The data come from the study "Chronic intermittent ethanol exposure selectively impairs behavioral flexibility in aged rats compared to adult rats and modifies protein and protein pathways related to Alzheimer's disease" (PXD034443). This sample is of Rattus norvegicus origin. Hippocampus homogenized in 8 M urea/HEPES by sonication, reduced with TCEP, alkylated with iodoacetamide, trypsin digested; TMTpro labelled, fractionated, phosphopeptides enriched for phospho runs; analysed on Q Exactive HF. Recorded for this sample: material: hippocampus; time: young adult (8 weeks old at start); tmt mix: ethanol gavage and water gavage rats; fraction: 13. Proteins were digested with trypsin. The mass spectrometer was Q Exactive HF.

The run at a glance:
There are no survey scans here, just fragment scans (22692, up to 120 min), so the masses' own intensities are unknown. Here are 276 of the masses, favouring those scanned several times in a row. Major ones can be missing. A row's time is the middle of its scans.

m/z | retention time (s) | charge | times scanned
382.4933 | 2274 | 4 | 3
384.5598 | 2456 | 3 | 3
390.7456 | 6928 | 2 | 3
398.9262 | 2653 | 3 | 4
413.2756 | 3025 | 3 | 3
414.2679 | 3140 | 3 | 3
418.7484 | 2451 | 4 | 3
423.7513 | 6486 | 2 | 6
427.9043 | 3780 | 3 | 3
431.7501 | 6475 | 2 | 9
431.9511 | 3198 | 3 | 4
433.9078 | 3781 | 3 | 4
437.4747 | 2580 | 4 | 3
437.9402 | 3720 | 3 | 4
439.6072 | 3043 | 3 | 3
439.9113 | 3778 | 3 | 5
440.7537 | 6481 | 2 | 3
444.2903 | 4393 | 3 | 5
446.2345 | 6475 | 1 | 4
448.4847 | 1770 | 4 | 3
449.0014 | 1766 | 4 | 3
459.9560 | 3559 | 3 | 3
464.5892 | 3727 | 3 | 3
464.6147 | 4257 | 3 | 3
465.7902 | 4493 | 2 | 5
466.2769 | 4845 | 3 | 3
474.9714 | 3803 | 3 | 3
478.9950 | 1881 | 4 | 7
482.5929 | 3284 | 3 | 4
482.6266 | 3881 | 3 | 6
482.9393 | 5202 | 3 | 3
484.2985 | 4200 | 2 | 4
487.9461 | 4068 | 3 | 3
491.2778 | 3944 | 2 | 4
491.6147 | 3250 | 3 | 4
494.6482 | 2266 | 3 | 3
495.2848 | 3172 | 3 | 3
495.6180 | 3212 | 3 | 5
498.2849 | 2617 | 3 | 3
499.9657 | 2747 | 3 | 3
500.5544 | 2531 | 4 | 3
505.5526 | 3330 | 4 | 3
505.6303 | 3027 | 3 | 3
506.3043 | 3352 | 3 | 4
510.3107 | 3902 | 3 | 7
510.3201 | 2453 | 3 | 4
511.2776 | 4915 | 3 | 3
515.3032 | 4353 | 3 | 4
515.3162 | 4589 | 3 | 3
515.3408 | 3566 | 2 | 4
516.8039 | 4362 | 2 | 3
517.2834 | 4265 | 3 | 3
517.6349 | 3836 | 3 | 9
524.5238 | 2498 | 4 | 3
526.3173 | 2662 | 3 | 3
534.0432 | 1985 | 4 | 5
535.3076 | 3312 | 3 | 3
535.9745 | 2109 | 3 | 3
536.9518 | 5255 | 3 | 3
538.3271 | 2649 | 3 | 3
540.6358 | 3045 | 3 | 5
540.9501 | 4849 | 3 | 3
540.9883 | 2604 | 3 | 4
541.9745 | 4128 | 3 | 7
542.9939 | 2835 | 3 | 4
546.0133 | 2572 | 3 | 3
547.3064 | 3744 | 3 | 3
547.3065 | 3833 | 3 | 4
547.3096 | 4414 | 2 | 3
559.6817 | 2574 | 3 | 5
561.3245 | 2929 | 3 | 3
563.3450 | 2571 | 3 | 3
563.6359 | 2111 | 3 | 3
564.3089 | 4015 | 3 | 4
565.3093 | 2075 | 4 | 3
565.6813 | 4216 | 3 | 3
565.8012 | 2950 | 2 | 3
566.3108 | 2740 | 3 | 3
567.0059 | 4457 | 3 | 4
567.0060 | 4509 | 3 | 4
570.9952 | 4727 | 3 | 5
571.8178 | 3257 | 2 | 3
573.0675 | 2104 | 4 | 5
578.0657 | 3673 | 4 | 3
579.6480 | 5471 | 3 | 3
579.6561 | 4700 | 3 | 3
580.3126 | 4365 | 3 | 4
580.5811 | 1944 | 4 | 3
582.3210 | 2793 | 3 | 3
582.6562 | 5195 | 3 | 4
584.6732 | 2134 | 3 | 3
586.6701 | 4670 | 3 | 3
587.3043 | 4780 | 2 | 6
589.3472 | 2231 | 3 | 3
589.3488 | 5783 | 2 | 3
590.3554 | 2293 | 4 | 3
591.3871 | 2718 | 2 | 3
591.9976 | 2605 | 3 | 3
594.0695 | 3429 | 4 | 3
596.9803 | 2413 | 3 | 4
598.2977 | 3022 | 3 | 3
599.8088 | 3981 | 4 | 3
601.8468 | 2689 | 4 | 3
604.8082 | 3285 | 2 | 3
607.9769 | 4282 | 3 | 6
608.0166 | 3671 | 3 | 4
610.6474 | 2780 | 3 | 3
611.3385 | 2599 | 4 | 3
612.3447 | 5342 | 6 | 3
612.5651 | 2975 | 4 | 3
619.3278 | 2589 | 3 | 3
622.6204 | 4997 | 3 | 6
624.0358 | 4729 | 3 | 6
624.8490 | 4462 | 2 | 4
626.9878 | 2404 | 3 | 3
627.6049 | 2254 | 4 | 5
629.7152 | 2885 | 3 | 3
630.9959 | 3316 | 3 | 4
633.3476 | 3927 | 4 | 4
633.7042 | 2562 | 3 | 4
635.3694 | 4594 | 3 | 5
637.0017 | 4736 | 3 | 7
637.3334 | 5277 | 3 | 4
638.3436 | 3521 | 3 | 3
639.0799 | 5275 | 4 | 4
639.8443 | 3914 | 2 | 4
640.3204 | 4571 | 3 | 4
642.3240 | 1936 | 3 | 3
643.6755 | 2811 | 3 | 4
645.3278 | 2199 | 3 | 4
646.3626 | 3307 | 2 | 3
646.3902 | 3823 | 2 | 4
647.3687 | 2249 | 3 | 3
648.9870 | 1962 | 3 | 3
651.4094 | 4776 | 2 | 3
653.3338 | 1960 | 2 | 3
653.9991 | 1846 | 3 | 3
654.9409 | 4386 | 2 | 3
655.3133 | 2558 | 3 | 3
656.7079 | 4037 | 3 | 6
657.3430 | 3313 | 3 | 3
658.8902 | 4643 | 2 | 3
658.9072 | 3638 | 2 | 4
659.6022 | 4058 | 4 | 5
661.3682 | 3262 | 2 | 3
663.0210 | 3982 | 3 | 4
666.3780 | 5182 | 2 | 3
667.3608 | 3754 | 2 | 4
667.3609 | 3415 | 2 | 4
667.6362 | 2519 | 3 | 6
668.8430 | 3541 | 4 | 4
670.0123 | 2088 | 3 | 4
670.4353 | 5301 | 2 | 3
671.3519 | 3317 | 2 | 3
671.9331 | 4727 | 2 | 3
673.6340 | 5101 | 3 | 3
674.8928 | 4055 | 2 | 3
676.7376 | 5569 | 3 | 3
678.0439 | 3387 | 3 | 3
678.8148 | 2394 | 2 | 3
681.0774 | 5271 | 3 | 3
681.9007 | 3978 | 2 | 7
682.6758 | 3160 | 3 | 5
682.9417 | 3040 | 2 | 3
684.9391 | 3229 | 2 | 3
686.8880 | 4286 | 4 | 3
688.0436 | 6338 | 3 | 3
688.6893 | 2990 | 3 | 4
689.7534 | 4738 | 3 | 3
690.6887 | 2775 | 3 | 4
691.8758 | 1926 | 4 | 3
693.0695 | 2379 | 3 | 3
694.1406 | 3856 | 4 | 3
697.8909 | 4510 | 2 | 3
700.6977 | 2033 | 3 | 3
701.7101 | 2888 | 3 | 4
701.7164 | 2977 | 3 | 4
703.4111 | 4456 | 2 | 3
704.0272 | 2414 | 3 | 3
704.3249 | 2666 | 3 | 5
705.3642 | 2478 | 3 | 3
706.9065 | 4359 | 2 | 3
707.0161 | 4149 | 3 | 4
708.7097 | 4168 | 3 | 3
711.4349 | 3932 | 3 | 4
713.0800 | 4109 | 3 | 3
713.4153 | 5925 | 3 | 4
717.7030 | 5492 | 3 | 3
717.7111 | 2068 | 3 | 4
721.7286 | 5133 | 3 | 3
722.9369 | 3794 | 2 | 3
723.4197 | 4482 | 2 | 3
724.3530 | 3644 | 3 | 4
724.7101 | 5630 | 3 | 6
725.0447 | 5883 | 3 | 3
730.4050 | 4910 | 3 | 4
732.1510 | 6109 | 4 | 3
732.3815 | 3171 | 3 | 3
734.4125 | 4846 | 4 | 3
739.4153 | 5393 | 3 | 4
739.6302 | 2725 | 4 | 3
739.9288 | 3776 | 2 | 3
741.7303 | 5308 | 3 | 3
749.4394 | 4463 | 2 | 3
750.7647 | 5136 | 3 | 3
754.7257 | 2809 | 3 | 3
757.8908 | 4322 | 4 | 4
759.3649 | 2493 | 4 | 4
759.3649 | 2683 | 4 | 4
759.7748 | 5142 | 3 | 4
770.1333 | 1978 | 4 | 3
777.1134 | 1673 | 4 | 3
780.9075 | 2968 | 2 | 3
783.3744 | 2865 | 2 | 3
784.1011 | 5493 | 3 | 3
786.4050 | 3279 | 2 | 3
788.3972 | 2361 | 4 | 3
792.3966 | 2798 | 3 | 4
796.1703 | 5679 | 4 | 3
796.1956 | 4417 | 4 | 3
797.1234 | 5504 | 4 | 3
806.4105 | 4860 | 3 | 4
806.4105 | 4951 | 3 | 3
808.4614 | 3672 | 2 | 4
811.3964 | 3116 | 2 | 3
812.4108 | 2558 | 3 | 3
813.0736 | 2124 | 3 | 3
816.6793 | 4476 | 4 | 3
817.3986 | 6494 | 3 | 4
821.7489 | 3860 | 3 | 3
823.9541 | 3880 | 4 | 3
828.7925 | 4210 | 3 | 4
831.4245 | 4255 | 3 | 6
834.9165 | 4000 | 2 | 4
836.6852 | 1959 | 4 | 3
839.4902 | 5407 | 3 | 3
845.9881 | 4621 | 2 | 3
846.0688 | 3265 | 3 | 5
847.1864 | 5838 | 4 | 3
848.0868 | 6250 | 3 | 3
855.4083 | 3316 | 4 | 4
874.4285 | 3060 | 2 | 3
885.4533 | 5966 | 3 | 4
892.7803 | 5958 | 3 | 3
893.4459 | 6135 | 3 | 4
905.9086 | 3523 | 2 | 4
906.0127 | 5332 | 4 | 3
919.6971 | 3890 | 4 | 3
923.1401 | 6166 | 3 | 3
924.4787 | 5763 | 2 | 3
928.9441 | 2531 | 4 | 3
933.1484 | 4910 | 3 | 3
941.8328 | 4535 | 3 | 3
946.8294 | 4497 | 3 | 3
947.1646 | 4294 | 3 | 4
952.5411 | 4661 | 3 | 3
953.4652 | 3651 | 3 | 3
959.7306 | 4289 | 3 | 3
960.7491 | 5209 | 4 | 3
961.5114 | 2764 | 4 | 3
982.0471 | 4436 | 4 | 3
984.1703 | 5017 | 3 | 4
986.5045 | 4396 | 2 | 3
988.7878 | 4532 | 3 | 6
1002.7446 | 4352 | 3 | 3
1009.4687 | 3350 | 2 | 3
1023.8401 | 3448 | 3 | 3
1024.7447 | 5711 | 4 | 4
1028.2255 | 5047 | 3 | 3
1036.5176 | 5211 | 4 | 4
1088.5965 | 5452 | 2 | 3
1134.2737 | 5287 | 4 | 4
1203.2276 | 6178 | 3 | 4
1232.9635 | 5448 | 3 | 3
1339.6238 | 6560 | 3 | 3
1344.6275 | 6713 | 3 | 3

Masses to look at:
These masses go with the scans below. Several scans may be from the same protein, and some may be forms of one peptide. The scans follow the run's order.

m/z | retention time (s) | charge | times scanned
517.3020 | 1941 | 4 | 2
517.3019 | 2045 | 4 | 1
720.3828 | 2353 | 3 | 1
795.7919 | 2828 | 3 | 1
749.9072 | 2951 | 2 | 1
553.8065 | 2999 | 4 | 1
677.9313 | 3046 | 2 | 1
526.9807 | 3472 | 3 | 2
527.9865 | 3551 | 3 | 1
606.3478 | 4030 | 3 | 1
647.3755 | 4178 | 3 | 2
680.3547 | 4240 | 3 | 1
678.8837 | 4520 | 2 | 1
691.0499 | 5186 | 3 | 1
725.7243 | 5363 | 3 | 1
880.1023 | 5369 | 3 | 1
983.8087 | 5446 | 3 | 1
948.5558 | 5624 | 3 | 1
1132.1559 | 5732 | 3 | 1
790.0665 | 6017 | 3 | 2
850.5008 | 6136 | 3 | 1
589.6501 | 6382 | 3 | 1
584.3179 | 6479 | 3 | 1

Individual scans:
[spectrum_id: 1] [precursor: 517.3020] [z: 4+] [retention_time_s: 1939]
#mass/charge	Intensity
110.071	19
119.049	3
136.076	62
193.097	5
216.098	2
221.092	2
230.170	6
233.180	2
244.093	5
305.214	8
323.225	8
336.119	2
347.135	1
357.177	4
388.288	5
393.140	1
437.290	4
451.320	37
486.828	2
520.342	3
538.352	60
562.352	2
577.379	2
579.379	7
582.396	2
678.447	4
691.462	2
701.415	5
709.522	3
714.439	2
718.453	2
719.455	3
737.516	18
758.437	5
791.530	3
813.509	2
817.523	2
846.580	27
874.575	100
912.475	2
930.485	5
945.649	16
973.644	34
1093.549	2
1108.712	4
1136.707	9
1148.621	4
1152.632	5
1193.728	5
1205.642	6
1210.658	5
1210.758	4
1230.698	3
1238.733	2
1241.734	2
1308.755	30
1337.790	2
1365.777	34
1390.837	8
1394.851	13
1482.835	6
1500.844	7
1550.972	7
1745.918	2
Call: [+304.2071]-K[+304.2071]HVYGN[+0.9840]GYSK[+304.2071] - 99%
Protein: Nectin-1 (Nectin1, A6J3U6)
Identified fragments: 874.575: b2, 136.076: imm(Y), 538.352: y2, 451.320: y1, 1365.777: b7, 973.644: b3, 1308.755: b6, 846.580: a2, 110.071: imm(H), 737.516: b1, 945.649: a3, 1136.707: b4, 305.214: tag ion, 193.097: internal-YG-CO, 930.485: y6, 758.437: y4, 1193.728: b5, 701.415: y3, 1108.712: a4, 709.522: a1, 520.342: y2-H2O, 1337.790: a7, 221.092: internal-YG, 336.119: internal-YGN[+0.9840], 1093.549: y7, 912.475: y6-H2O, 393.140: internal-YGN[+0.9840]G

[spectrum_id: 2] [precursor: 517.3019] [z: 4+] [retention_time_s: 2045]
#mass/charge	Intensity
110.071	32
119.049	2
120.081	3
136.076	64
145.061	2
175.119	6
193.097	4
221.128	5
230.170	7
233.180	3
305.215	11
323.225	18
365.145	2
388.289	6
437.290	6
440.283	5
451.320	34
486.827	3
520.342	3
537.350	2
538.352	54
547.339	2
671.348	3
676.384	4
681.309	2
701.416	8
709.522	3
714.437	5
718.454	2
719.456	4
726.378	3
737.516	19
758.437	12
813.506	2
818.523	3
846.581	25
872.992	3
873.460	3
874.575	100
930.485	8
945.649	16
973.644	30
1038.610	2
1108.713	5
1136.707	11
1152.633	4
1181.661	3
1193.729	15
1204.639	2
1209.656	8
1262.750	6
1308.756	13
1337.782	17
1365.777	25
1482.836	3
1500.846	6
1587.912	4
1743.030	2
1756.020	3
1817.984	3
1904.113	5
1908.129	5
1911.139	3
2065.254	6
Same precursor as scan 1, but 2 min later. The peaks in common include scan 1's b5, b6, b7, y1, y2, y3, y4 and y6.
Call: [+304.2071]-K[+304.2071]HVYGN[+0.9840]GYSK[+304.2071] - 99%
Protein: Nectin-1 (Nectin1, A6J3U6)
Identified fragments: 874.575: b2, 136.076: imm(Y), 538.352: y2, 451.320: y1, 110.071: imm(H), 973.644: b3, 1365.777: b7, 846.581: a2, 737.516: b1, 1337.782: a7, 945.649: a3, 1193.729: b5, 1308.756: b6, 758.437: y4, 1136.707: b4, 305.215: tag ion, 930.485: y6, 701.416: y3, 1108.713: a4, 873.460: y5, 520.342: y2-H2O, 709.522: a1

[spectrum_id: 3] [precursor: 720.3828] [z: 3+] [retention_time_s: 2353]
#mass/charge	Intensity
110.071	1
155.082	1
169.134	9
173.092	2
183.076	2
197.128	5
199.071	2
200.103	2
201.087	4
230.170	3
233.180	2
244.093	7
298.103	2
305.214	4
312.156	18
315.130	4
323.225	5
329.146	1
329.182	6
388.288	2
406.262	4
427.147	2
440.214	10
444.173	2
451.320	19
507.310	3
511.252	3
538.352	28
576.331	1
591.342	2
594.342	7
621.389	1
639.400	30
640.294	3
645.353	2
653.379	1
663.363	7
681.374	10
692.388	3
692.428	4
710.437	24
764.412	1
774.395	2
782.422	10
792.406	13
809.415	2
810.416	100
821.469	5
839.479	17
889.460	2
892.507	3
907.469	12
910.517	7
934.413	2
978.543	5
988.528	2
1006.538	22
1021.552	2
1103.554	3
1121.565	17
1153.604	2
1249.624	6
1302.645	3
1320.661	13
Call: [+304.2071]-TTSSEPVDQAEATSK[+304.2071] - 99%
Protein: Pre-mRNA-splicing regulator WTAP (Wtap, A0A8I5XW36)
Identified fragments: 810.416: b5, 639.400: y3, 538.352: y2, 710.437: y4, 1006.538: b7, 451.320: y1, 312.156: internal-PVD, 1121.565: b8, 839.479: y5, 1320.661: b10, 792.406: b5-H2O, 907.469: b6, 440.214: internal-PVDQ, 782.422: a5, 681.374: b4, 169.134: internal-PV-CO, 244.093: internal-DQ, 910.517: y6, 594.342: b3, 663.363: b4-H2O, 1249.624: b9, 197.128: internal-PV, 821.469: y5-H2O, 978.543: a7, 315.130: internal-DQA, 305.214: tag ion, 406.262: b1, 692.428: y4-H2O, 201.087: internal-AE, 507.310: b2, 1302.645: b10-H2O, 511.252: internal-PVDQA, 640.294: internal-PVDQAE, 1103.554: b8-H2O, 892.507: y6-H2O, 1153.604: y8, 774.395: y12-H2O 2+, 173.092: internal-AT, 988.528: b7-H2O, 200.103: internal-QA, 444.173: internal-DQAE, 889.460: b6-H2O, 1021.552: y7-NH3, 183.076: internal-AE-H2O, 329.146: internal-QAE, 576.331: b3-H2O, 621.389: y3-H2O, 653.379: a4, 155.082: internal-AT-H2O

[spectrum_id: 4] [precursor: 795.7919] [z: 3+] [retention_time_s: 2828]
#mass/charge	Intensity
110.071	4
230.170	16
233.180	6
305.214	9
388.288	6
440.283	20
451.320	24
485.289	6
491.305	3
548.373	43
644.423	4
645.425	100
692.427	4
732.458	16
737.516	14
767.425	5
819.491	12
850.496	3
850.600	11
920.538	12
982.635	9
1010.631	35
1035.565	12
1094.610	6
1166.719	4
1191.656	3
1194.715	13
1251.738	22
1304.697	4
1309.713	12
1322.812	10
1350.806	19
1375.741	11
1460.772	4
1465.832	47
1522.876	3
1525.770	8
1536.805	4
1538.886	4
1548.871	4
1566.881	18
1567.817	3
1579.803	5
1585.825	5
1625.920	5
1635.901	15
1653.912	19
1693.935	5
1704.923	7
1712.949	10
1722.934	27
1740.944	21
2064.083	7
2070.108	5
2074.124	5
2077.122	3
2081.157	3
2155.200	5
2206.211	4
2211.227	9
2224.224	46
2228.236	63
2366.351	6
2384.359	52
Call: [+304.2071]-K[+304.2071]LC[+57.0215]PSGVDTSSPPK[+304.2071] - 99%
Protein: Kinase non-catalytic C-lobe domain-containing protein 1 (Kndc1, D4A8Q2)
Identified fragments: 645.425: y3, 1465.832: b8, 548.373: y2, 1010.631: b3, 1722.934: b11-H2O, 451.320: y1, 1251.738: b6, 1740.944: b11, 1350.806: b7, 1653.912: b10, 1566.881: b9, 732.458: y4, 1635.901: b10-H2O, 737.516: b1, 1194.715: b5, 1035.565: y7, 920.538: y6, 819.491: y5, 850.600: b2, 1375.741: y11, 1322.812: a7, 1712.949: a11, 982.635: a3, 305.214: tag ion, 1625.920: a10, 1548.871: b9-H2O, 1166.719: a5, 1538.886: a9, 1191.656: y9

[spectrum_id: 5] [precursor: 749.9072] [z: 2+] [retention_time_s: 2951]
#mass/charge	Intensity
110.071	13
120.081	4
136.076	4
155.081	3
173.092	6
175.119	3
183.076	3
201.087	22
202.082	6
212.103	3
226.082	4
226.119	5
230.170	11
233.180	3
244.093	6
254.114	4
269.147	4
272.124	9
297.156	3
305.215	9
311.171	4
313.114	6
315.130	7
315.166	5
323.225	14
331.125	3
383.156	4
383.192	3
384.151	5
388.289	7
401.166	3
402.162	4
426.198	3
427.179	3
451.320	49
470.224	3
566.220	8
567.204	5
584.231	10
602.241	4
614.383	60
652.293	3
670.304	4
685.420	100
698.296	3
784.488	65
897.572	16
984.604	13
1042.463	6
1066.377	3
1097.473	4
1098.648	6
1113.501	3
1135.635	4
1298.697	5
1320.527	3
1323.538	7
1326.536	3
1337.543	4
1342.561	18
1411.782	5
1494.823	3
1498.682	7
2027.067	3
Call: EAAENSLVAYK[+304.2071] - 99%
Protein: 14-3-3 protein epsilon (Ywhae, P62260)
Identified fragments: 685.420: y3, 784.488: y4, 614.383: y2, 451.320: y1, 201.087: b2, 897.572: y5, 984.604: y6, 584.231: b6-H2O, 305.215: tag ion, 272.124: b3, 315.130: internal-AEN, 173.092: a2, 244.093: internal-EN, 313.114: internal-ENS-H2O, 1098.648: y7, 202.082: internal-NS, 315.166: internal-NSL, 254.114: b3-H2O, 136.076: imm(Y), 383.156: b4-H2O, 602.241: b6, 226.082: internal-EN-H2O, 402.162: internal-AENS, 183.076: b2-H2O, 331.125: internal-ENS, 297.156: internal-NSL-H2O, 401.166: b4, 698.296: b7-NH3

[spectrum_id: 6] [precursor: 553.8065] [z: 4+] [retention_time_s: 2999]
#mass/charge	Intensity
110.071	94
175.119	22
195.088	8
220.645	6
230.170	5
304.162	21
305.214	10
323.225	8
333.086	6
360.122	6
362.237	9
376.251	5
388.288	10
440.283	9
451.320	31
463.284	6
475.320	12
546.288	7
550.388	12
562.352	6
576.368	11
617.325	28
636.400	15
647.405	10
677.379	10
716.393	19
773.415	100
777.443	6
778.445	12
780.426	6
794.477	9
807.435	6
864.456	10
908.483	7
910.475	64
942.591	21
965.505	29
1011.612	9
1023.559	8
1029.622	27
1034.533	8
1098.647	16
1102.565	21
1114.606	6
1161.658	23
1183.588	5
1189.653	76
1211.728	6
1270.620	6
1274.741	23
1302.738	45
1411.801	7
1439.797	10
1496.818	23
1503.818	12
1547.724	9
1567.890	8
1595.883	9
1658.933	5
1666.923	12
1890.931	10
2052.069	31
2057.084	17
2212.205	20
Call: [+304.2071]-GLVAWVVSHWNERQAR - 30%
Protein: Alpha-(1,3)-fucosyltransferase 4 (Fut4, Q62994), if the peptide is right
Identified fragments: 773.415: y6, 110.071: imm(H), 1029.622: b7, 175.119: y1, 2212.205: precursor, 1098.647: b8-H2O, 475.320: b2, 1439.797: b10, 305.214: tag ion, 1011.612: b7-H2O, 362.237: b1, 777.443: b11 2+, 1183.588: y9
Likely also present: [+304.2071]-ASLAC[+57.0215]GPM[+15.9949]VK[+304.2071] (3+, m/z 553.31): 451.320: y1, 463.284: b2, 550.388: y2, 576.368: b3, 647.405: b4, 794.477: y4, 807.435: b5, 864.456: b6

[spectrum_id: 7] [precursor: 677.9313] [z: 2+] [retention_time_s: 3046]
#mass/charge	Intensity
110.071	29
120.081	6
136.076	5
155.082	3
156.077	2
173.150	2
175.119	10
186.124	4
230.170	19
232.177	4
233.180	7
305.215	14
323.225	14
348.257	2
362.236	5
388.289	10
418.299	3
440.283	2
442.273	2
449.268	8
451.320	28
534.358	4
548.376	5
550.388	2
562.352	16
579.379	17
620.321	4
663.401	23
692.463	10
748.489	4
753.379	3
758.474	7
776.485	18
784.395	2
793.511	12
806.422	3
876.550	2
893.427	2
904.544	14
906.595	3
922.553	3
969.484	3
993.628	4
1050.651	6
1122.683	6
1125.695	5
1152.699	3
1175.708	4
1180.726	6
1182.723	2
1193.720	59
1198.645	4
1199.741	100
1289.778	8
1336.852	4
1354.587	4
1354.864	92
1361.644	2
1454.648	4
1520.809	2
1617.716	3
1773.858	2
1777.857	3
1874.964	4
Call: [+304.2071]-GSLTIQK[+304.2071] - 99%
Protein: DNA ligase (Lig4, A6IWS2)
Identified fragments: 1354.864: precursor, 451.320: y1, 663.401: b4, 776.485: b5, 579.379: y2, 562.352: b3, 904.544: b6, 305.215: tag ion, 793.511: y4, 692.463: y3, 449.268: b2, 758.474: b5-H2O, 362.236: b1, 993.628: y6, 534.358: a3, 748.489: a5, 906.595: y5, 876.550: a6

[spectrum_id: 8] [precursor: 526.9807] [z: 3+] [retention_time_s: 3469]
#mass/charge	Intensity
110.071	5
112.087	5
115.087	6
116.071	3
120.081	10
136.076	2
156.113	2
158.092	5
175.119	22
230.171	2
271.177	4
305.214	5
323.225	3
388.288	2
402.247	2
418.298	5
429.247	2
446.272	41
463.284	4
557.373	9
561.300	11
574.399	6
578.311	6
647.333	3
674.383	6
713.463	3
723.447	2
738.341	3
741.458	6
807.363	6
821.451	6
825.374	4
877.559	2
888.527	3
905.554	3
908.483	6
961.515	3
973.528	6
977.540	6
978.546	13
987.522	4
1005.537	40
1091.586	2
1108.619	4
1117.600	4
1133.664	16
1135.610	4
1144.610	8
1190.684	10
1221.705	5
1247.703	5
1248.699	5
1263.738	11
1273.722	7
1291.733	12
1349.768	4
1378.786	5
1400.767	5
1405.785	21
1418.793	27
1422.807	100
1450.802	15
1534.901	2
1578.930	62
Call: [+304.2071]-LRPSFIDGTIR - 99%
Protein: Nectin-1 (Nectin1, A6J3U6)
Identified fragments: 1578.930: precursor, 446.272: y4, 1005.537: y9, 175.119: y1, 1133.664: b7, 1291.733: b9, 561.300: y5, 1263.738: a9, 120.081: imm(F), 1190.684: b8, 557.373: b2-NH3, 1144.610: y10-NH3, 1273.722: b9-H2O, 574.399: b2, 674.383: y6, 821.451: y7, 908.483: y8, 741.458: b4-NH3, 158.092: y1-NH3, 112.087: imm(R-NH3), 305.214: tag ion, 418.298: b1, 271.177: y2-NH3, 987.522: y9-H2O, 888.527: b5-NH3, 905.554: b5, 429.247: y4-NH3, 877.559: a5

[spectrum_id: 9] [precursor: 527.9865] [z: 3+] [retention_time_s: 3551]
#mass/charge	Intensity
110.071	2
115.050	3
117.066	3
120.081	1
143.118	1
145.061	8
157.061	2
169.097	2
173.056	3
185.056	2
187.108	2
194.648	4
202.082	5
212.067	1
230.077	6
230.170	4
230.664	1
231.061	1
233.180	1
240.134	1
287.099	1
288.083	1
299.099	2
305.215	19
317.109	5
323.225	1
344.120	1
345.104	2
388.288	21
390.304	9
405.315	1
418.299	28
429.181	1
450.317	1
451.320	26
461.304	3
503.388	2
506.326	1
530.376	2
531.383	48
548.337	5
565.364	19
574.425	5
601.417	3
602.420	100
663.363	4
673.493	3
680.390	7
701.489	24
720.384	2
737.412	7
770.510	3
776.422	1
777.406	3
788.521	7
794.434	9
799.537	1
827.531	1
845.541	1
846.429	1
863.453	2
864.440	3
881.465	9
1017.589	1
Call: [+304.2071]-ILAVSGGDNK[+304.2071] - 99%
Protein: Protein SEC13 homolog (Sec13, Q5XFW8)
Identified fragments: 602.420: b3, 531.383: b2, 418.299: b1, 451.320: y1, 701.489: b4, 565.364: y2, 305.215: tag ion, 881.465: y6, 794.434: y5, 390.304: a1, 145.061: internal-SG, 680.390: y3, 788.521: b5, 737.412: y4, 230.077: internal-DN, 317.109: internal-SGGD, 548.337: y2-NH3, 202.082: internal-SGG, 574.425: a3, 663.363: y3-NH3, 673.493: a4, 770.510: b5-H2O, 173.056: internal-GD, 115.050: internal-GG, 117.066: internal-SG-CO, 777.406: y5-NH3, 864.440: y6-NH3, 720.384: y4-NH3, 169.097: internal-VS-H2O, 187.108: internal-VS, 503.388: a2, 863.453: y6-H2O, 845.541: b6, 287.099: internal-GDN, 344.120: internal-GGDN, 1017.589: b8, 827.531: b6-H2O, 776.422: y5-H2O

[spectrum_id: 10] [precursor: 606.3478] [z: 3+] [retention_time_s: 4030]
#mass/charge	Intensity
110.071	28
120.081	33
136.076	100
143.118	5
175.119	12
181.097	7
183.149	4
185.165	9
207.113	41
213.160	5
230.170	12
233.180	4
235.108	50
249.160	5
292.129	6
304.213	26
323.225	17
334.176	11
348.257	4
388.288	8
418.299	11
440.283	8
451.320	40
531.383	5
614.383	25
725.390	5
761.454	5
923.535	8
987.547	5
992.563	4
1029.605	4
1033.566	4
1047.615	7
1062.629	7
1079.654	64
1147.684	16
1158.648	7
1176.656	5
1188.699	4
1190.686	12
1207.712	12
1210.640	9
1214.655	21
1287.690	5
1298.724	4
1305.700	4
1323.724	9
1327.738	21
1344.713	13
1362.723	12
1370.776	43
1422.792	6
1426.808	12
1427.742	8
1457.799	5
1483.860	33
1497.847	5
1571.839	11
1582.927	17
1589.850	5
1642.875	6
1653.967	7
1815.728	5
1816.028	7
Call: YAVLYQPLFDK[+304.2071]R - 99%
Protein: Nucleosome assembly protein 1-like 1 (Nap1l1, Q9Z2G8)
Identified fragments: 136.076: imm(Y), 1079.654: y6, 235.108: b2, 1370.776: y8, 207.113: a2, 1483.860: y9, 120.081: imm(F), 304.213: y2 2+, 1582.927: y10, 1207.712: y7, 175.119: y1, 1190.686: y7-NH3, 334.176: b3, 185.165: internal-VL-CO, 1062.629: y6-NH3, 1653.967: y11, 292.129: internal-YQ, 213.160: internal-VL

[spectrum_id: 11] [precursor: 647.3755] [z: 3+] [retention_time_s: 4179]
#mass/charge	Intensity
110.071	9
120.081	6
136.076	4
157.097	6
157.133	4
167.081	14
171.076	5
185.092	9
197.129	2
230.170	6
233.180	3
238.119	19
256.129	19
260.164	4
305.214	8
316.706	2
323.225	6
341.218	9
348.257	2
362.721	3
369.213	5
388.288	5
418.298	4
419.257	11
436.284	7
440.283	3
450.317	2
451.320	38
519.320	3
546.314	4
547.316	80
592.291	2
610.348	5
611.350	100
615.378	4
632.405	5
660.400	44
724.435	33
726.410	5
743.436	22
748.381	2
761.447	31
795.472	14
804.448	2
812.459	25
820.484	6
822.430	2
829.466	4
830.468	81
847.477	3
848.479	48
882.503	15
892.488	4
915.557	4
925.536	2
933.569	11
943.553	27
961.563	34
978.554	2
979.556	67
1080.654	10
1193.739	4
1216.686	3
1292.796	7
Call: [+304.2071]-NQLTSLPSAIC[+57.0215]K[+304.2071] - 99%
Protein: Protein flightless-1 homolog (Flii, Q5RKI5)
Identified fragments: 611.350: y2, 830.468: b5-H2O, 547.316: b2, 979.556: y6, 848.479: b5, 660.400: b3, 451.320: y1, 961.563: b6, 724.435: y3, 761.447: b4, 943.553: b6-H2O, 743.436: b4-H2O, 238.119: internal-PSA-H2O, 256.129: internal-PSA, 882.503: y5, 167.081: internal-PS-H2O, 795.472: y4, 933.569: a6, 419.257: b1, 185.092: internal-PS, 305.214: tag ion, 157.097: internal-PS-CO, 820.484: a5, 632.405: a3, 369.213: internal-LPSA, 362.721: y3 2+, 1216.686: b9, 519.320: a2

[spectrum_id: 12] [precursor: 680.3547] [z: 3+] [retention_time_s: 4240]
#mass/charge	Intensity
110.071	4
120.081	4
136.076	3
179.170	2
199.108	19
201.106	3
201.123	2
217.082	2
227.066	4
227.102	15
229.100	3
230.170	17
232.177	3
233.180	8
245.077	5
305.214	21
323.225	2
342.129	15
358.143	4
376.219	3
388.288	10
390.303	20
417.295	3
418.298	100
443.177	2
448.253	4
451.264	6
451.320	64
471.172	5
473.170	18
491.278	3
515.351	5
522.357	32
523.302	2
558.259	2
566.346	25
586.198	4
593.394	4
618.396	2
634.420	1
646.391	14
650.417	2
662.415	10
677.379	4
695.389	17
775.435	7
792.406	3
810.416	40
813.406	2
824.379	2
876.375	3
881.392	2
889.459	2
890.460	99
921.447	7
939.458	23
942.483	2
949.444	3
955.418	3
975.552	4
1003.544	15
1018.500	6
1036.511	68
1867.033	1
Call: [+304.2071]-IPMEDIPEDEDK[+304.2071] - 99%
Protein: 1-acyl-sn-glycerol-3-phosphate acyltransferase delta (Agpat4, Q924S1)
Identified fragments: 418.298: b1, 890.460: b5, 1036.511: y6, 451.320: y1, 810.416: y4, 566.346: y2, 939.458: y5, 305.214: tag ion, 390.303: a1, 199.108: internal-PE-CO, 473.170: internal-PMED, 695.389: y3, 342.129: internal-PED, 1003.544: b6, 227.102: internal-PE, 646.391: b3, 775.435: b4, 921.447: y5-H2O, 1018.500: y6-H2O, 471.172: internal-PEDE, 515.351: b2, 245.077: internal-ED, 975.552: a6, 677.379: y3-H2O, 586.198: internal-PEDED, 227.066: internal-ED-H2O, 358.143: internal-PME, 792.406: y4-H2O, 201.106: internal-PM-CO, 229.100: internal-PM, 618.396: a3, 217.082: internal-ED-CO

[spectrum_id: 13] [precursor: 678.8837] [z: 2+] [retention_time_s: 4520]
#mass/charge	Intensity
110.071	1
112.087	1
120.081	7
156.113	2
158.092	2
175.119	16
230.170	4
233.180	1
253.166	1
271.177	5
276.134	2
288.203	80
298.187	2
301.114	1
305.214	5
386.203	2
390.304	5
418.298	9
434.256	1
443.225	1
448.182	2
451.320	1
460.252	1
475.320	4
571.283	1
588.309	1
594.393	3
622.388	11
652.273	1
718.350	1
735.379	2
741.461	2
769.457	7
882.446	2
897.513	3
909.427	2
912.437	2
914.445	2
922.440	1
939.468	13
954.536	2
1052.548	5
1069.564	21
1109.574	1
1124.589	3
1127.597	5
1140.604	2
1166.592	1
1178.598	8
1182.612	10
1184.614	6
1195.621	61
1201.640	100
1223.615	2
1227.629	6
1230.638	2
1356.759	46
Call: [+304.2071]-IGFFQGDIR - 99%
Protein: Long-chain-fatty-acid--CoA ligase 1 (Acsl1, P18163) (or a close relative)
Identified fragments: 288.203: y2, 1356.759: precursor, 1069.564: b7, 175.119: y1, 939.468: y8, 622.388: b3, 418.298: b1, 769.457: b4, 120.081: imm(F), 271.177: y2-NH3, 390.304: a1, 305.214: tag ion, 475.320: b2, 897.513: b5, 594.393: a3, 158.092: y1-NH3, 735.379: y6, 276.134: internal-FQ, 882.446: y7, 741.461: a4, 954.536: b6, 448.182: internal-FQGD, 386.203: y3-NH3, 460.252: y4, 571.283: y5-NH3, 301.114: internal-QGD, 112.087: imm(R-NH3), 443.225: y4-NH3, 588.309: y5, 718.350: y6-NH3, 922.440: y8-NH3

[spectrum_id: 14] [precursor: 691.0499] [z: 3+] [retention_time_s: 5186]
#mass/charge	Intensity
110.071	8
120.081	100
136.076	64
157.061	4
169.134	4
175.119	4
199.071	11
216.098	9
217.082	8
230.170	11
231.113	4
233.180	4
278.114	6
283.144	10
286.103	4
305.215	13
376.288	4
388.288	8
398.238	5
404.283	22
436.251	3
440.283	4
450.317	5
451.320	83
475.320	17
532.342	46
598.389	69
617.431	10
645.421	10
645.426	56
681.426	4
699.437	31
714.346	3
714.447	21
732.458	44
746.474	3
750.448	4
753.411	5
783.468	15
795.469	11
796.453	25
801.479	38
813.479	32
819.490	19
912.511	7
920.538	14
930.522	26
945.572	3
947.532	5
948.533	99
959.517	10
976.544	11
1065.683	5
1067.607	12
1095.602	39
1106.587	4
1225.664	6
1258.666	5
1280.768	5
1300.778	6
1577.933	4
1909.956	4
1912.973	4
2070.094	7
Call: [+304.2071]-VAGLSSEFYNTFK[+304.2071] - 99%
Protein: Acyl-coenzyme A thioesterase 11 (Acot11, F1LX28)
Identified fragments: 120.081: imm(F), 948.533: b7, 451.320: y1, 598.389: y2, 136.076: imm(Y), 645.426: b4, 532.342: b3, 732.458: b5, 1095.602: b8, 801.479: b6-H2O, 813.479: y4, 699.437: y3, 930.522: b7-H2O, 796.453: y4-NH3, 404.283: b1, 714.447: b5-H2O, 819.490: b6, 475.320: b2, 920.538: a7, 305.215: tag ion, 1067.607: a8, 199.071: internal-SE-H2O, 976.544: y5, 795.469: y4-H2O, 617.431: a4, 959.517: y5-NH3, 216.098: internal-NT, 217.082: internal-SE, 278.114: internal-YN, 1258.666: b9, 398.238: y4-H2O 2+, 681.426: y3-H2O, 376.288: a1, 1106.587: y6-NH3

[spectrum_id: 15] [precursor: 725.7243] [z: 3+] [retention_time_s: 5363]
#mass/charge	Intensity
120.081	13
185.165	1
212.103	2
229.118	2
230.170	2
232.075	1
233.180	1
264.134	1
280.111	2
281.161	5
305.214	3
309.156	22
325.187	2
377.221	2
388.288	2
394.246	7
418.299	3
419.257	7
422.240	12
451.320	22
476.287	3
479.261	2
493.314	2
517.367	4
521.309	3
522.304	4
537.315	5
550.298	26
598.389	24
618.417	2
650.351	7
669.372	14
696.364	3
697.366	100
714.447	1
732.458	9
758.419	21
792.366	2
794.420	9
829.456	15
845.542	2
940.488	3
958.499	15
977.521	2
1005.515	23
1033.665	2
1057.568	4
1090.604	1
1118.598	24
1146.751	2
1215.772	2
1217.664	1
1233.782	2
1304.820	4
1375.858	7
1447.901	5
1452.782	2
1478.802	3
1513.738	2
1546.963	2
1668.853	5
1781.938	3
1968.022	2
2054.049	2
Call: [+304.2071]-NMFPPNLVEAC[+57.0215]FK[+304.2071] - 99%
Protein: Excitatory amino acid transporter 1 (Slc1a3, P24942) (or a close relative)
Identified fragments: 697.366: b3, 550.298: b2, 598.389: y2, 1118.598: b7, 1005.515: b6, 309.156: internal-PPN, 451.320: y1, 758.419: y3, 958.499: y5, 829.456: y4, 669.372: a3, 120.081: imm(F), 422.240: internal-PPNL, 794.420: b4, 419.257: b1, 650.351: internal-PPNLVE, 1057.568: y6, 522.304: a2, 521.309: internal-PPNLV, 940.488: y5-H2O, 305.214: tag ion, 1478.802: y10, 325.187: internal-PNL, 212.103: internal-PN, 229.118: internal-VE, 977.521: a6, 1090.604: a7, 232.075: internal-AC[+57.0215], 1217.664: b8

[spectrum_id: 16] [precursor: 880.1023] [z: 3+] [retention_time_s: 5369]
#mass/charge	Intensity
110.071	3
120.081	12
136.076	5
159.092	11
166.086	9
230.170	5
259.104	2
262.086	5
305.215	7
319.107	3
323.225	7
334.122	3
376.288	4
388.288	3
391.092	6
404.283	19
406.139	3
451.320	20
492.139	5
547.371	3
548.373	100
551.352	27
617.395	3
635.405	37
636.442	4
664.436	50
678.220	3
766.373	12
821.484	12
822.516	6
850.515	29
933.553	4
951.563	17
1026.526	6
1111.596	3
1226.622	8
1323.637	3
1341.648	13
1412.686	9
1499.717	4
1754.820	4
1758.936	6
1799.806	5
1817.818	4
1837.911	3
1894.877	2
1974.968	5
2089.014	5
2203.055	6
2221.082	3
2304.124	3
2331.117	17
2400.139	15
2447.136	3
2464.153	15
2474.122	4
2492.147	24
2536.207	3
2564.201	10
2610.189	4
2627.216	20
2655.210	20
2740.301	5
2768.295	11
Call: [+304.2071]-VFIWTC[+57.0215]DDASGNM[+15.9949]WSPK[+304.2071] - 99%
Protein: Protein SEC13 homolog (Sec13, Q5XFW8)
Identified fragments: 548.373: y2, 664.436: b3, 635.405: y3, 850.515: b4, 551.352: b2, 451.320: y1, 404.283: b1, 951.563: b5, 1341.648: b8, 120.081: imm(F), 821.484: y4, 159.092: imm(W), 1412.686: b9, 1226.622: b7, 305.215: tag ion, 391.092: internal-C[+57.0215]DD, 822.516: a4, 492.139: internal-TC[+57.0215]DD, 262.086: internal-TC[+57.0215], 1799.806: b13-H2O, 636.442: a3, 933.553: b5-H2O, 1499.717: b10, 376.288: a1, 1817.818: b13, 1323.637: b8-H2O, 617.395: y3-H2O, 1111.596: b6, 406.139: internal-SGNM[+15.9949], 334.122: internal-M[+15.9949]W, 319.107: internal-GNM[+15.9949], 259.104: internal-SGN

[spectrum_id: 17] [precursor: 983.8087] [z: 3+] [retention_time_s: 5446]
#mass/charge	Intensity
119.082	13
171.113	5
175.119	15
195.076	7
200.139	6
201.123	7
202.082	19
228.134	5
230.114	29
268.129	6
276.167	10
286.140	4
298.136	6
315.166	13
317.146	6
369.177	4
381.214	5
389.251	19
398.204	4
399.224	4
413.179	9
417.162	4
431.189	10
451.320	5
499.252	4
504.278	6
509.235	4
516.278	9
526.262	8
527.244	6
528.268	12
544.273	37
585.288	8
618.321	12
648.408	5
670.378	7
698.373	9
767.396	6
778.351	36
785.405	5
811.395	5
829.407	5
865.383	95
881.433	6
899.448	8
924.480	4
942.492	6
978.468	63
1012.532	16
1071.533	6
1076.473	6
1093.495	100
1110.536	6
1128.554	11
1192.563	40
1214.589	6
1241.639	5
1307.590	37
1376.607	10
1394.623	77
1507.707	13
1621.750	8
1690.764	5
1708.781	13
Call: TQSNLPTSLEGLSNLSDVDLSC[+57.0215]NDLTR - 99%
Protein: Protein flightless-1 homolog (Flii, Q5RKI5)
Identified fragments: 1093.495: y9, 865.383: y7, 1394.623: y12, 978.468: y8, 1192.563: y10, 544.273: b5, 1307.590: y11, 778.351: y6, 230.114: b2, 389.251: y3, 202.082: internal-SN, 175.119: y1, 315.166: internal-SNL, 1507.707: y13, 1708.781: y15, 528.268: internal-PTSLE, 618.321: y5, 1128.554: b11, 276.167: y2, 431.189: b4, 1376.607: y12-H2O, 516.278: a5, 413.179: b4-H2O, 585.288: internal-PTSLEG, 1621.750: y14, 526.262: b5-H2O, 201.123: internal-SL, 200.139: internal-NL-CO, 504.278: y4, 268.129: internal-PTS-H2O, 527.244: b5-NH3, 317.146: b3, 1076.473: y9-NH3, 1071.533: b10, 1110.536: b11-H2O, 942.492: b9, 1690.764: y15-H2O, 1241.639: b12, 829.407: b8, 228.134: internal-NL, 811.395: b8-H2O, 171.113: internal-GL, 417.162: internal-SDVD, 286.140: internal-PTS, 924.480: b9-H2O, 399.224: internal-LPTS

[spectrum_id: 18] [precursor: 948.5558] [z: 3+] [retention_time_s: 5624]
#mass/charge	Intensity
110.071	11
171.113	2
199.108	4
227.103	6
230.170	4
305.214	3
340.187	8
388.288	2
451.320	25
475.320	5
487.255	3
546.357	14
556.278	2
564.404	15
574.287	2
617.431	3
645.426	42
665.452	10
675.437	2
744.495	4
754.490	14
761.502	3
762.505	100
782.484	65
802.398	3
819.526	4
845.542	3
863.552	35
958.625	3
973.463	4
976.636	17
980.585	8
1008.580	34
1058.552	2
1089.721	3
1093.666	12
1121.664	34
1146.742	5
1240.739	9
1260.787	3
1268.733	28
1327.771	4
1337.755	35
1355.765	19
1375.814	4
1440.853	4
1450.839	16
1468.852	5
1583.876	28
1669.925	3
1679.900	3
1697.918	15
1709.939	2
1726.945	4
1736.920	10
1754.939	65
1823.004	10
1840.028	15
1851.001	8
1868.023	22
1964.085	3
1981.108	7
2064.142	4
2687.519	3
Call: [+304.2071]-GIAVHPELFSIDNGLLTPTLK[+304.2071] - 99%
Protein: Long-chain-fatty-acid--CoA ligase 1 (Acsl1, P18163)
Identified fragments: 762.505: y4, 782.484: b5, 1754.939: b14, 645.426: b4, 863.552: y5, 1337.755: b10-H2O, 1008.580: b7, 1121.664: b8, 1268.733: b9, 1583.876: b12, 451.320: y1, 1868.023: b15, 1355.765: b10, 976.636: y6, 1450.839: b11-H2O, 1697.918: b13, 564.404: y2, 1840.028: a15, 754.490: a5, 546.357: b3, 1093.666: a8, 110.071: imm(H), 665.452: y3, 1736.920: b14-H2O, 1240.739: a9, 1851.001: b15-NH3, 980.585: a7, 340.187: internal-PEL, 1981.108: b16, 227.103: internal-PE, 475.320: b2, 1468.852: b11, 1146.742: y8, 1440.853: a11, 1726.945: a14, 744.495: y4-H2O, 2064.142: b17-H2O, 1375.814: y10, 1327.771: a10, 199.108: internal-TP, 617.431: a4, 305.214: tag ion, 487.255: internal-PELF, 1964.085: b16-NH3, 1260.787: y9, 1679.900: b13-H2O, 845.542: y5-H2O, 1669.925: a13, 958.625: y6-H2O, 1089.721: y7, 574.287: internal-PELFS, 171.113: internal-AV

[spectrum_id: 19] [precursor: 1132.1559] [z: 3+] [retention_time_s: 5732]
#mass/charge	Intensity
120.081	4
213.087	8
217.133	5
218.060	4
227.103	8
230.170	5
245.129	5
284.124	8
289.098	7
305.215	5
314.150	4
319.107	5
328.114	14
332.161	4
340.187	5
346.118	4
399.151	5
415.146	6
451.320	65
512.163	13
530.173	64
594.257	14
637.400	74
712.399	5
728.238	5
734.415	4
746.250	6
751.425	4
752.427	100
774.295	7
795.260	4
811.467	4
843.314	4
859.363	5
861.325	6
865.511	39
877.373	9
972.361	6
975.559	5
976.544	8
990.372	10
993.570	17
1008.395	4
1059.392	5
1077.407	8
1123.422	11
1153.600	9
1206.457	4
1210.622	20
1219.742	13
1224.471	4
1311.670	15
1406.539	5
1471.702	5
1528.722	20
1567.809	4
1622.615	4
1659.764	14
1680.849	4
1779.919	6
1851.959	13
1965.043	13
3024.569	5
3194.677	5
Call: SEPDDSDPFSFDGPEIMGC[+57.0215]TGC[+57.0215]QIDWK[+304.2071] - 99%
Protein: Nucleosome assembly protein 1-like 1 (Nap1l1, Q9Z2G8)
Identified fragments: 752.427: y3, 637.400: y2, 451.320: y1, 530.173: internal-PDDSD, 865.511: y4, 1210.622: y7, 1528.722: y10, 993.570: y5, 1311.670: y8, 594.257: internal-PFSFD, 1659.764: y11, 328.114: internal-PDD, 990.372: b9, 1153.600: y6, 976.544: y5-NH3, 1077.407: b10, 227.103: internal-EP, 284.124: internal-GPE, 213.087: internal-PD, 289.098: internal-C[+57.0215]Q, 415.146: internal-PDDS, 746.250: b7, 972.361: b9-H2O, 728.238: b7-H2O, 1471.702: y9, 399.151: internal-DGPE, 340.187: internal-PEI, 319.107: internal-GC[+57.0215]T, 975.559: y5-H2O, 305.215: tag ion, 217.133: internal-PF-CO, 245.129: internal-PF, 1059.392: b10-H2O, 1224.471: b11, 218.060: internal-GC[+57.0215], 332.161: internal-PFS, 1206.457: b11-H2O, 346.118: internal-GC[+57.0215]Q, 120.081: imm(F), 314.150: internal-PFS-H2O, 1622.615: b15, 734.415: y3-H2O

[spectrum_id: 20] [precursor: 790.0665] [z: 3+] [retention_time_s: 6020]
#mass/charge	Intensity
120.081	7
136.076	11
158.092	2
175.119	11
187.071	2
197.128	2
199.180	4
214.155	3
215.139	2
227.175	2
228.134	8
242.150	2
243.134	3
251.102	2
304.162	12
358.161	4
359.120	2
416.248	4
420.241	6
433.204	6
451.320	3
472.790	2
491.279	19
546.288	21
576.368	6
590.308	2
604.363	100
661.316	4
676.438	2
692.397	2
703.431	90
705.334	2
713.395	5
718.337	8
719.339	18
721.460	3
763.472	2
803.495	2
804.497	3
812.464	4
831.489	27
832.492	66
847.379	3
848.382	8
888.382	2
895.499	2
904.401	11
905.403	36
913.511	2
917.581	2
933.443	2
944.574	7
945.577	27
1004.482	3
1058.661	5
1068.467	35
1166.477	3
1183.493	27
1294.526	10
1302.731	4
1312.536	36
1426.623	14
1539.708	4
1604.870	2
Call: [+304.2071]-DALVQLIEDYGEGDIEER - 99%
Protein: Purine-rich element-binding protein gamma (Purg, A6IVT5)
Identified fragments: 604.363: b3, 703.431: b4, 831.489: b5, 546.288: y4, 491.279: b2, 304.162: y2, 175.119: y1, 904.401: y8, 136.076: imm(Y), 718.337: y6, 228.134: internal-VQ, 944.574: b6, 576.368: a3, 420.241: b1, 433.204: y3, 661.316: y5, 358.161: internal-IED, 199.180: internal-LI-CO, 847.379: y7, 214.155: internal-QL-CO, 243.134: internal-IE, 242.150: internal-QL, 227.175: internal-LI, 158.092: y1-NH3, 359.120: internal-GEGD, 187.071: internal-GE, 215.139: internal-IE-CO, 803.495: a5

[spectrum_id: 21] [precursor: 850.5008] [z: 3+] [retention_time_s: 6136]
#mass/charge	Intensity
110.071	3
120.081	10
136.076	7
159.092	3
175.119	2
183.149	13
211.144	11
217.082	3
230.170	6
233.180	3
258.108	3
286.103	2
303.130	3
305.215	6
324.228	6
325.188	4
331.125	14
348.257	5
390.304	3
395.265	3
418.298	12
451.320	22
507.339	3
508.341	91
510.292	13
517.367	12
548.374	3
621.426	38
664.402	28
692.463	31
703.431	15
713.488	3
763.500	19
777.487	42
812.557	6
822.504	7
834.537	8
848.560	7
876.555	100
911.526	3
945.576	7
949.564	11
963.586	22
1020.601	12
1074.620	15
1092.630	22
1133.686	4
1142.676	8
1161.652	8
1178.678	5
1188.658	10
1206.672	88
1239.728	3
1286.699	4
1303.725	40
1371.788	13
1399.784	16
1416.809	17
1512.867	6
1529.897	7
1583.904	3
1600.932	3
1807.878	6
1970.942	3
Call: [+304.2071]-IVM[+15.9949]LVSENPLLADAAALGK[+304.2071] - 99%
Protein: Ankyrin repeat and MYND domain containing 2 (Ankmy2, A0ABK0LW01)
Identified fragments: 876.555: b5, 508.341: y2, 1206.672: b8, 777.487: b4, 1303.725: b9, 621.426: y3, 692.463: y4, 664.402: b3, 1092.630: b7, 963.586: b6, 451.320: y1, 763.500: y5, 1416.809: b10, 1399.784: b10-NH3, 1074.620: b7-H2O, 331.125: internal-SEN, 183.149: internal-PL-CO, 510.292: internal-PLLAD, 517.367: b2, 1020.601: y8, 418.298: b1, 211.144: internal-PL, 949.564: y7, 1188.658: b8-H2O, 1142.676: b8-CH4SO, 834.537: y6, 1529.897: b11, 848.560: a5, 945.576: b6-H2O, 812.557: b5-CH4SO, 324.228: internal-PLL, 1512.867: b11-NH3, 305.215: tag ion, 1178.678: a8, 1133.686: y9, 325.188: internal-NPL, 1286.699: b9-NH3, 258.108: internal-ADA, 217.082: internal-SE, 1600.932: b12, 713.488: b4-CH4SO, 1583.904: b12-NH3, 390.304: a1, 395.265: internal-PLLA, 1239.728: b9-CH4SO

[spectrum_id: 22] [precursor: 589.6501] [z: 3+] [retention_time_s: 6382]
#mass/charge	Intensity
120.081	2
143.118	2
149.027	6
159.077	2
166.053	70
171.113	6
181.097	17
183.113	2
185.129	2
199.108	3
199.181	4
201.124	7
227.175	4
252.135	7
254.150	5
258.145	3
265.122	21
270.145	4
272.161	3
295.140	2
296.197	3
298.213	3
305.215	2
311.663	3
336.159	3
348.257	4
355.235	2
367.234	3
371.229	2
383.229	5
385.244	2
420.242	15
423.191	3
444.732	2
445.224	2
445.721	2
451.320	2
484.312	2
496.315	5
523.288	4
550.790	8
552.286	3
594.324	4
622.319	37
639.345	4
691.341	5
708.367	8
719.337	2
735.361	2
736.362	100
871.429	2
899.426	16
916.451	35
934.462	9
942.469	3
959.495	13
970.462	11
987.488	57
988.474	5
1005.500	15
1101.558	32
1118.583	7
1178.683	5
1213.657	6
Call: [+304.2071]-DMANPTALLLSAVM[+15.9949] - 99%
Protein: Isocitrate dehydrogenase [NAD] subunit alpha, mitochondrial (Idh3a, Q99NA5)
Identified fragments: 736.362: b4, 166.053: y1, 987.488: b7-H2O, 622.319: b3, 916.451: b6-H2O, 1101.558: b8-NH3, 265.122: y2, 181.097: internal-PT-H2O, 1005.500: b7, 420.242: b1, 934.462: b6, 708.367: a4, 252.135: internal-PTA-H2O, 1118.583: b8, 201.124: y2-CH4SO, 171.113: internal-AV, 1213.657: b9-H2O, 988.474: b7-NH3, 383.229: internal-PTAL, 496.315: internal-PTALL, 594.324: a3, 270.145: internal-PTA, 523.288: a2, 227.175: internal-LL, 199.181: internal-LL-CO, 423.191: y4, 199.108: internal-PT, 258.145: internal-SAV, 298.213: internal-ALL, 336.159: y3, 272.161: y3-CH4SO, 371.229: internal-LSAV, 719.337: b4-NH3, 385.244: internal-LLSA, 185.129: internal-AL, 143.118: internal-AV-CO, 305.215: tag ion, 159.077: internal-SA

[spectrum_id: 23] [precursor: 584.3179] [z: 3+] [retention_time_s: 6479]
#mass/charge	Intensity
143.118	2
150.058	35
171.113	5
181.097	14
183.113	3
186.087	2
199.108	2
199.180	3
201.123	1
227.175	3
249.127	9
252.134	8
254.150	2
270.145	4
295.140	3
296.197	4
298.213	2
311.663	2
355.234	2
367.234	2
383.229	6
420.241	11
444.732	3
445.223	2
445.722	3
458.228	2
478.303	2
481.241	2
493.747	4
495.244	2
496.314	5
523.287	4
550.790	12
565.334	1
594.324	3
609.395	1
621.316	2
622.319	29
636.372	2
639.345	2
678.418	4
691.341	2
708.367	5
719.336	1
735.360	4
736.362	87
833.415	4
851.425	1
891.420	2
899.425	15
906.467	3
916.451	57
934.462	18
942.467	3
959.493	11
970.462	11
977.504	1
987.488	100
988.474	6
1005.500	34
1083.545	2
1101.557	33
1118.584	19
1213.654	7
Against scan 22, this peptide measures about 16.00 Da lighter. Shared peaks include that scan's b1, b3, b4, b6, b7 and b8. Moved by the same mass: scan 22's y1 to 150.058, y2 to 249.127.
Call: [+304.2071]-DMANPTALLLSAVM - 99%
Protein: Isocitrate dehydrogenase [NAD] subunit alpha, mitochondrial (Idh3a, Q99NA5)
Identified fragments: 987.488: b7-H2O, 736.362: b4, 916.451: b6-H2O, 150.058: y1, 1005.500: b7, 1101.557: b8-NH3, 622.319: b3, 1118.584: b8, 934.462: b6, 181.097: internal-PT-H2O, 420.241: b1, 249.127: y2, 252.134: internal-PTA-H2O, 1213.654: b9-H2O, 988.474: b7-NH3, 383.229: internal-PTAL, 708.367: a4, 171.113: internal-AV, 496.314: internal-PTALL, 523.287: a2, 270.145: internal-PTA, 833.415: b5, 906.467: a6, 227.175: internal-LL, 594.324: a3, 199.180: internal-LL-CO, 183.113: internal-LS-H2O, 199.108: internal-PT, 186.087: internal-AN, 298.213: internal-ALL, 143.118: internal-AV-CO, 201.123: internal-LS, 977.504: a7, 719.336: b4-NH3, 609.395: internal-PTALLL

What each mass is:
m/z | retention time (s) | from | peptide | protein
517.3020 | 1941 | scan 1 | [+304.2071]-K[+304.2071]HVYGN[+0.9840]GYSK[+304.2071] | Nectin1
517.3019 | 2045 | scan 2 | [+304.2071]-K[+304.2071]HVYGN[+0.9840]GYSK[+304.2071] | Nectin1
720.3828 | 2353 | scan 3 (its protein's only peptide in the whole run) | [+304.2071]-TTSSEPVDQAEATSK[+304.2071] | Wtap (rests on one peptide)
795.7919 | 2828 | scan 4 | [+304.2071]-K[+304.2071]LC[+57.0215]PSGVDTSSPPK[+304.2071] | Kndc1
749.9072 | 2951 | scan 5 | EAAENSLVAYK[+304.2071] | Ywhae
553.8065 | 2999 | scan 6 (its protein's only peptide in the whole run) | [+304.2071]-GLVAWVVSHWNERQAR (only a guess) | Fut4, if the peptide is right (rests on one peptide)
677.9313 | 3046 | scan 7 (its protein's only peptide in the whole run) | [+304.2071]-GSLTIQK[+304.2071] | Lig4 (rests on one peptide)
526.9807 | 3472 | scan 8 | [+304.2071]-LRPSFIDGTIR | Nectin1
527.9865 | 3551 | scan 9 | [+304.2071]-ILAVSGGDNK[+304.2071] | Sec13
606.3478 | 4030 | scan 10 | YAVLYQPLFDK[+304.2071]R | Nap1l1
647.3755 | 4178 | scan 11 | [+304.2071]-NQLTSLPSAIC[+57.0215]K[+304.2071] | Flii
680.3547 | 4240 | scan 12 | [+304.2071]-IPMEDIPEDEDK[+304.2071] | Agpat4
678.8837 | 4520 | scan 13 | [+304.2071]-IGFFQGDIR | Acsl1 (or a close relative)
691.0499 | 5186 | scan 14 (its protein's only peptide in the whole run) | [+304.2071]-VAGLSSEFYNTFK[+304.2071] | Acot11 (rests on one peptide)
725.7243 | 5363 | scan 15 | [+304.2071]-NMFPPNLVEAC[+57.0215]FK[+304.2071] | Slc1a3 (or a close relative)
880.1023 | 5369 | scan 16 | [+304.2071]-VFIWTC[+57.0215]DDASGNM[+15.9949]WSPK[+304.2071] | Sec13
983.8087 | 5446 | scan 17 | TQSNLPTSLEGLSNLSDVDLSC[+57.0215]NDLTR | Flii
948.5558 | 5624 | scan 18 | [+304.2071]-GIAVHPELFSIDNGLLTPTLK[+304.2071] | Acsl1
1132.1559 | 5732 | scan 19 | SEPDDSDPFSFDGPEIMGC[+57.0215]TGC[+57.0215]QIDWK[+304.2071] | Nap1l1
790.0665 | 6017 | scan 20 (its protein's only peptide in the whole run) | [+304.2071]-DALVQLIEDYGEGDIEER | Purg (rests on one peptide)
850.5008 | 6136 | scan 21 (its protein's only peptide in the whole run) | [+304.2071]-IVM[+15.9949]LVSENPLLADAAALGK[+304.2071] | Ankmy2 (rests on one peptide)
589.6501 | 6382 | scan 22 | [+304.2071]-DMANPTALLLSAVM[+15.9949] | Idh3a
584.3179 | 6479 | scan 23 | [+304.2071]-DMANPTALLLSAVM | Idh3a

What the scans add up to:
- Scans 1, 2 and 8: 2 peptides of Nectin-1 (Nectin1, A6J3U6). These scans cover residues 100-110 and 392-401 of its 515 residues.
- Scans 9 and 16: 2 peptides of Protein SEC13 homolog (Sec13, Q5XFW8). These scans cover residues 240-256 and 276-285 of its 322 residues.
- Scans 10 and 19: 2 peptides of Nucleosome assembly protein 1-like 1 (Nap1l1, Q9Z2G8). These scans cover residues 106-117 and 236-262 of its 390 residues.
- Scans 11 and 17: 2 peptides of Protein flightless-1 homolog (Flii, Q5RKI5). These scans cover residues 211-237 and 279-290 of its 1270 residues.
- Scans 13 and 18: 2 peptides of Long-chain-fatty-acid--CoA ligase 1 (Acsl1, P18163). These scans cover residues 342-350 and 656-676 of its 699 residues. 1 of the peptides could also come from a close relative.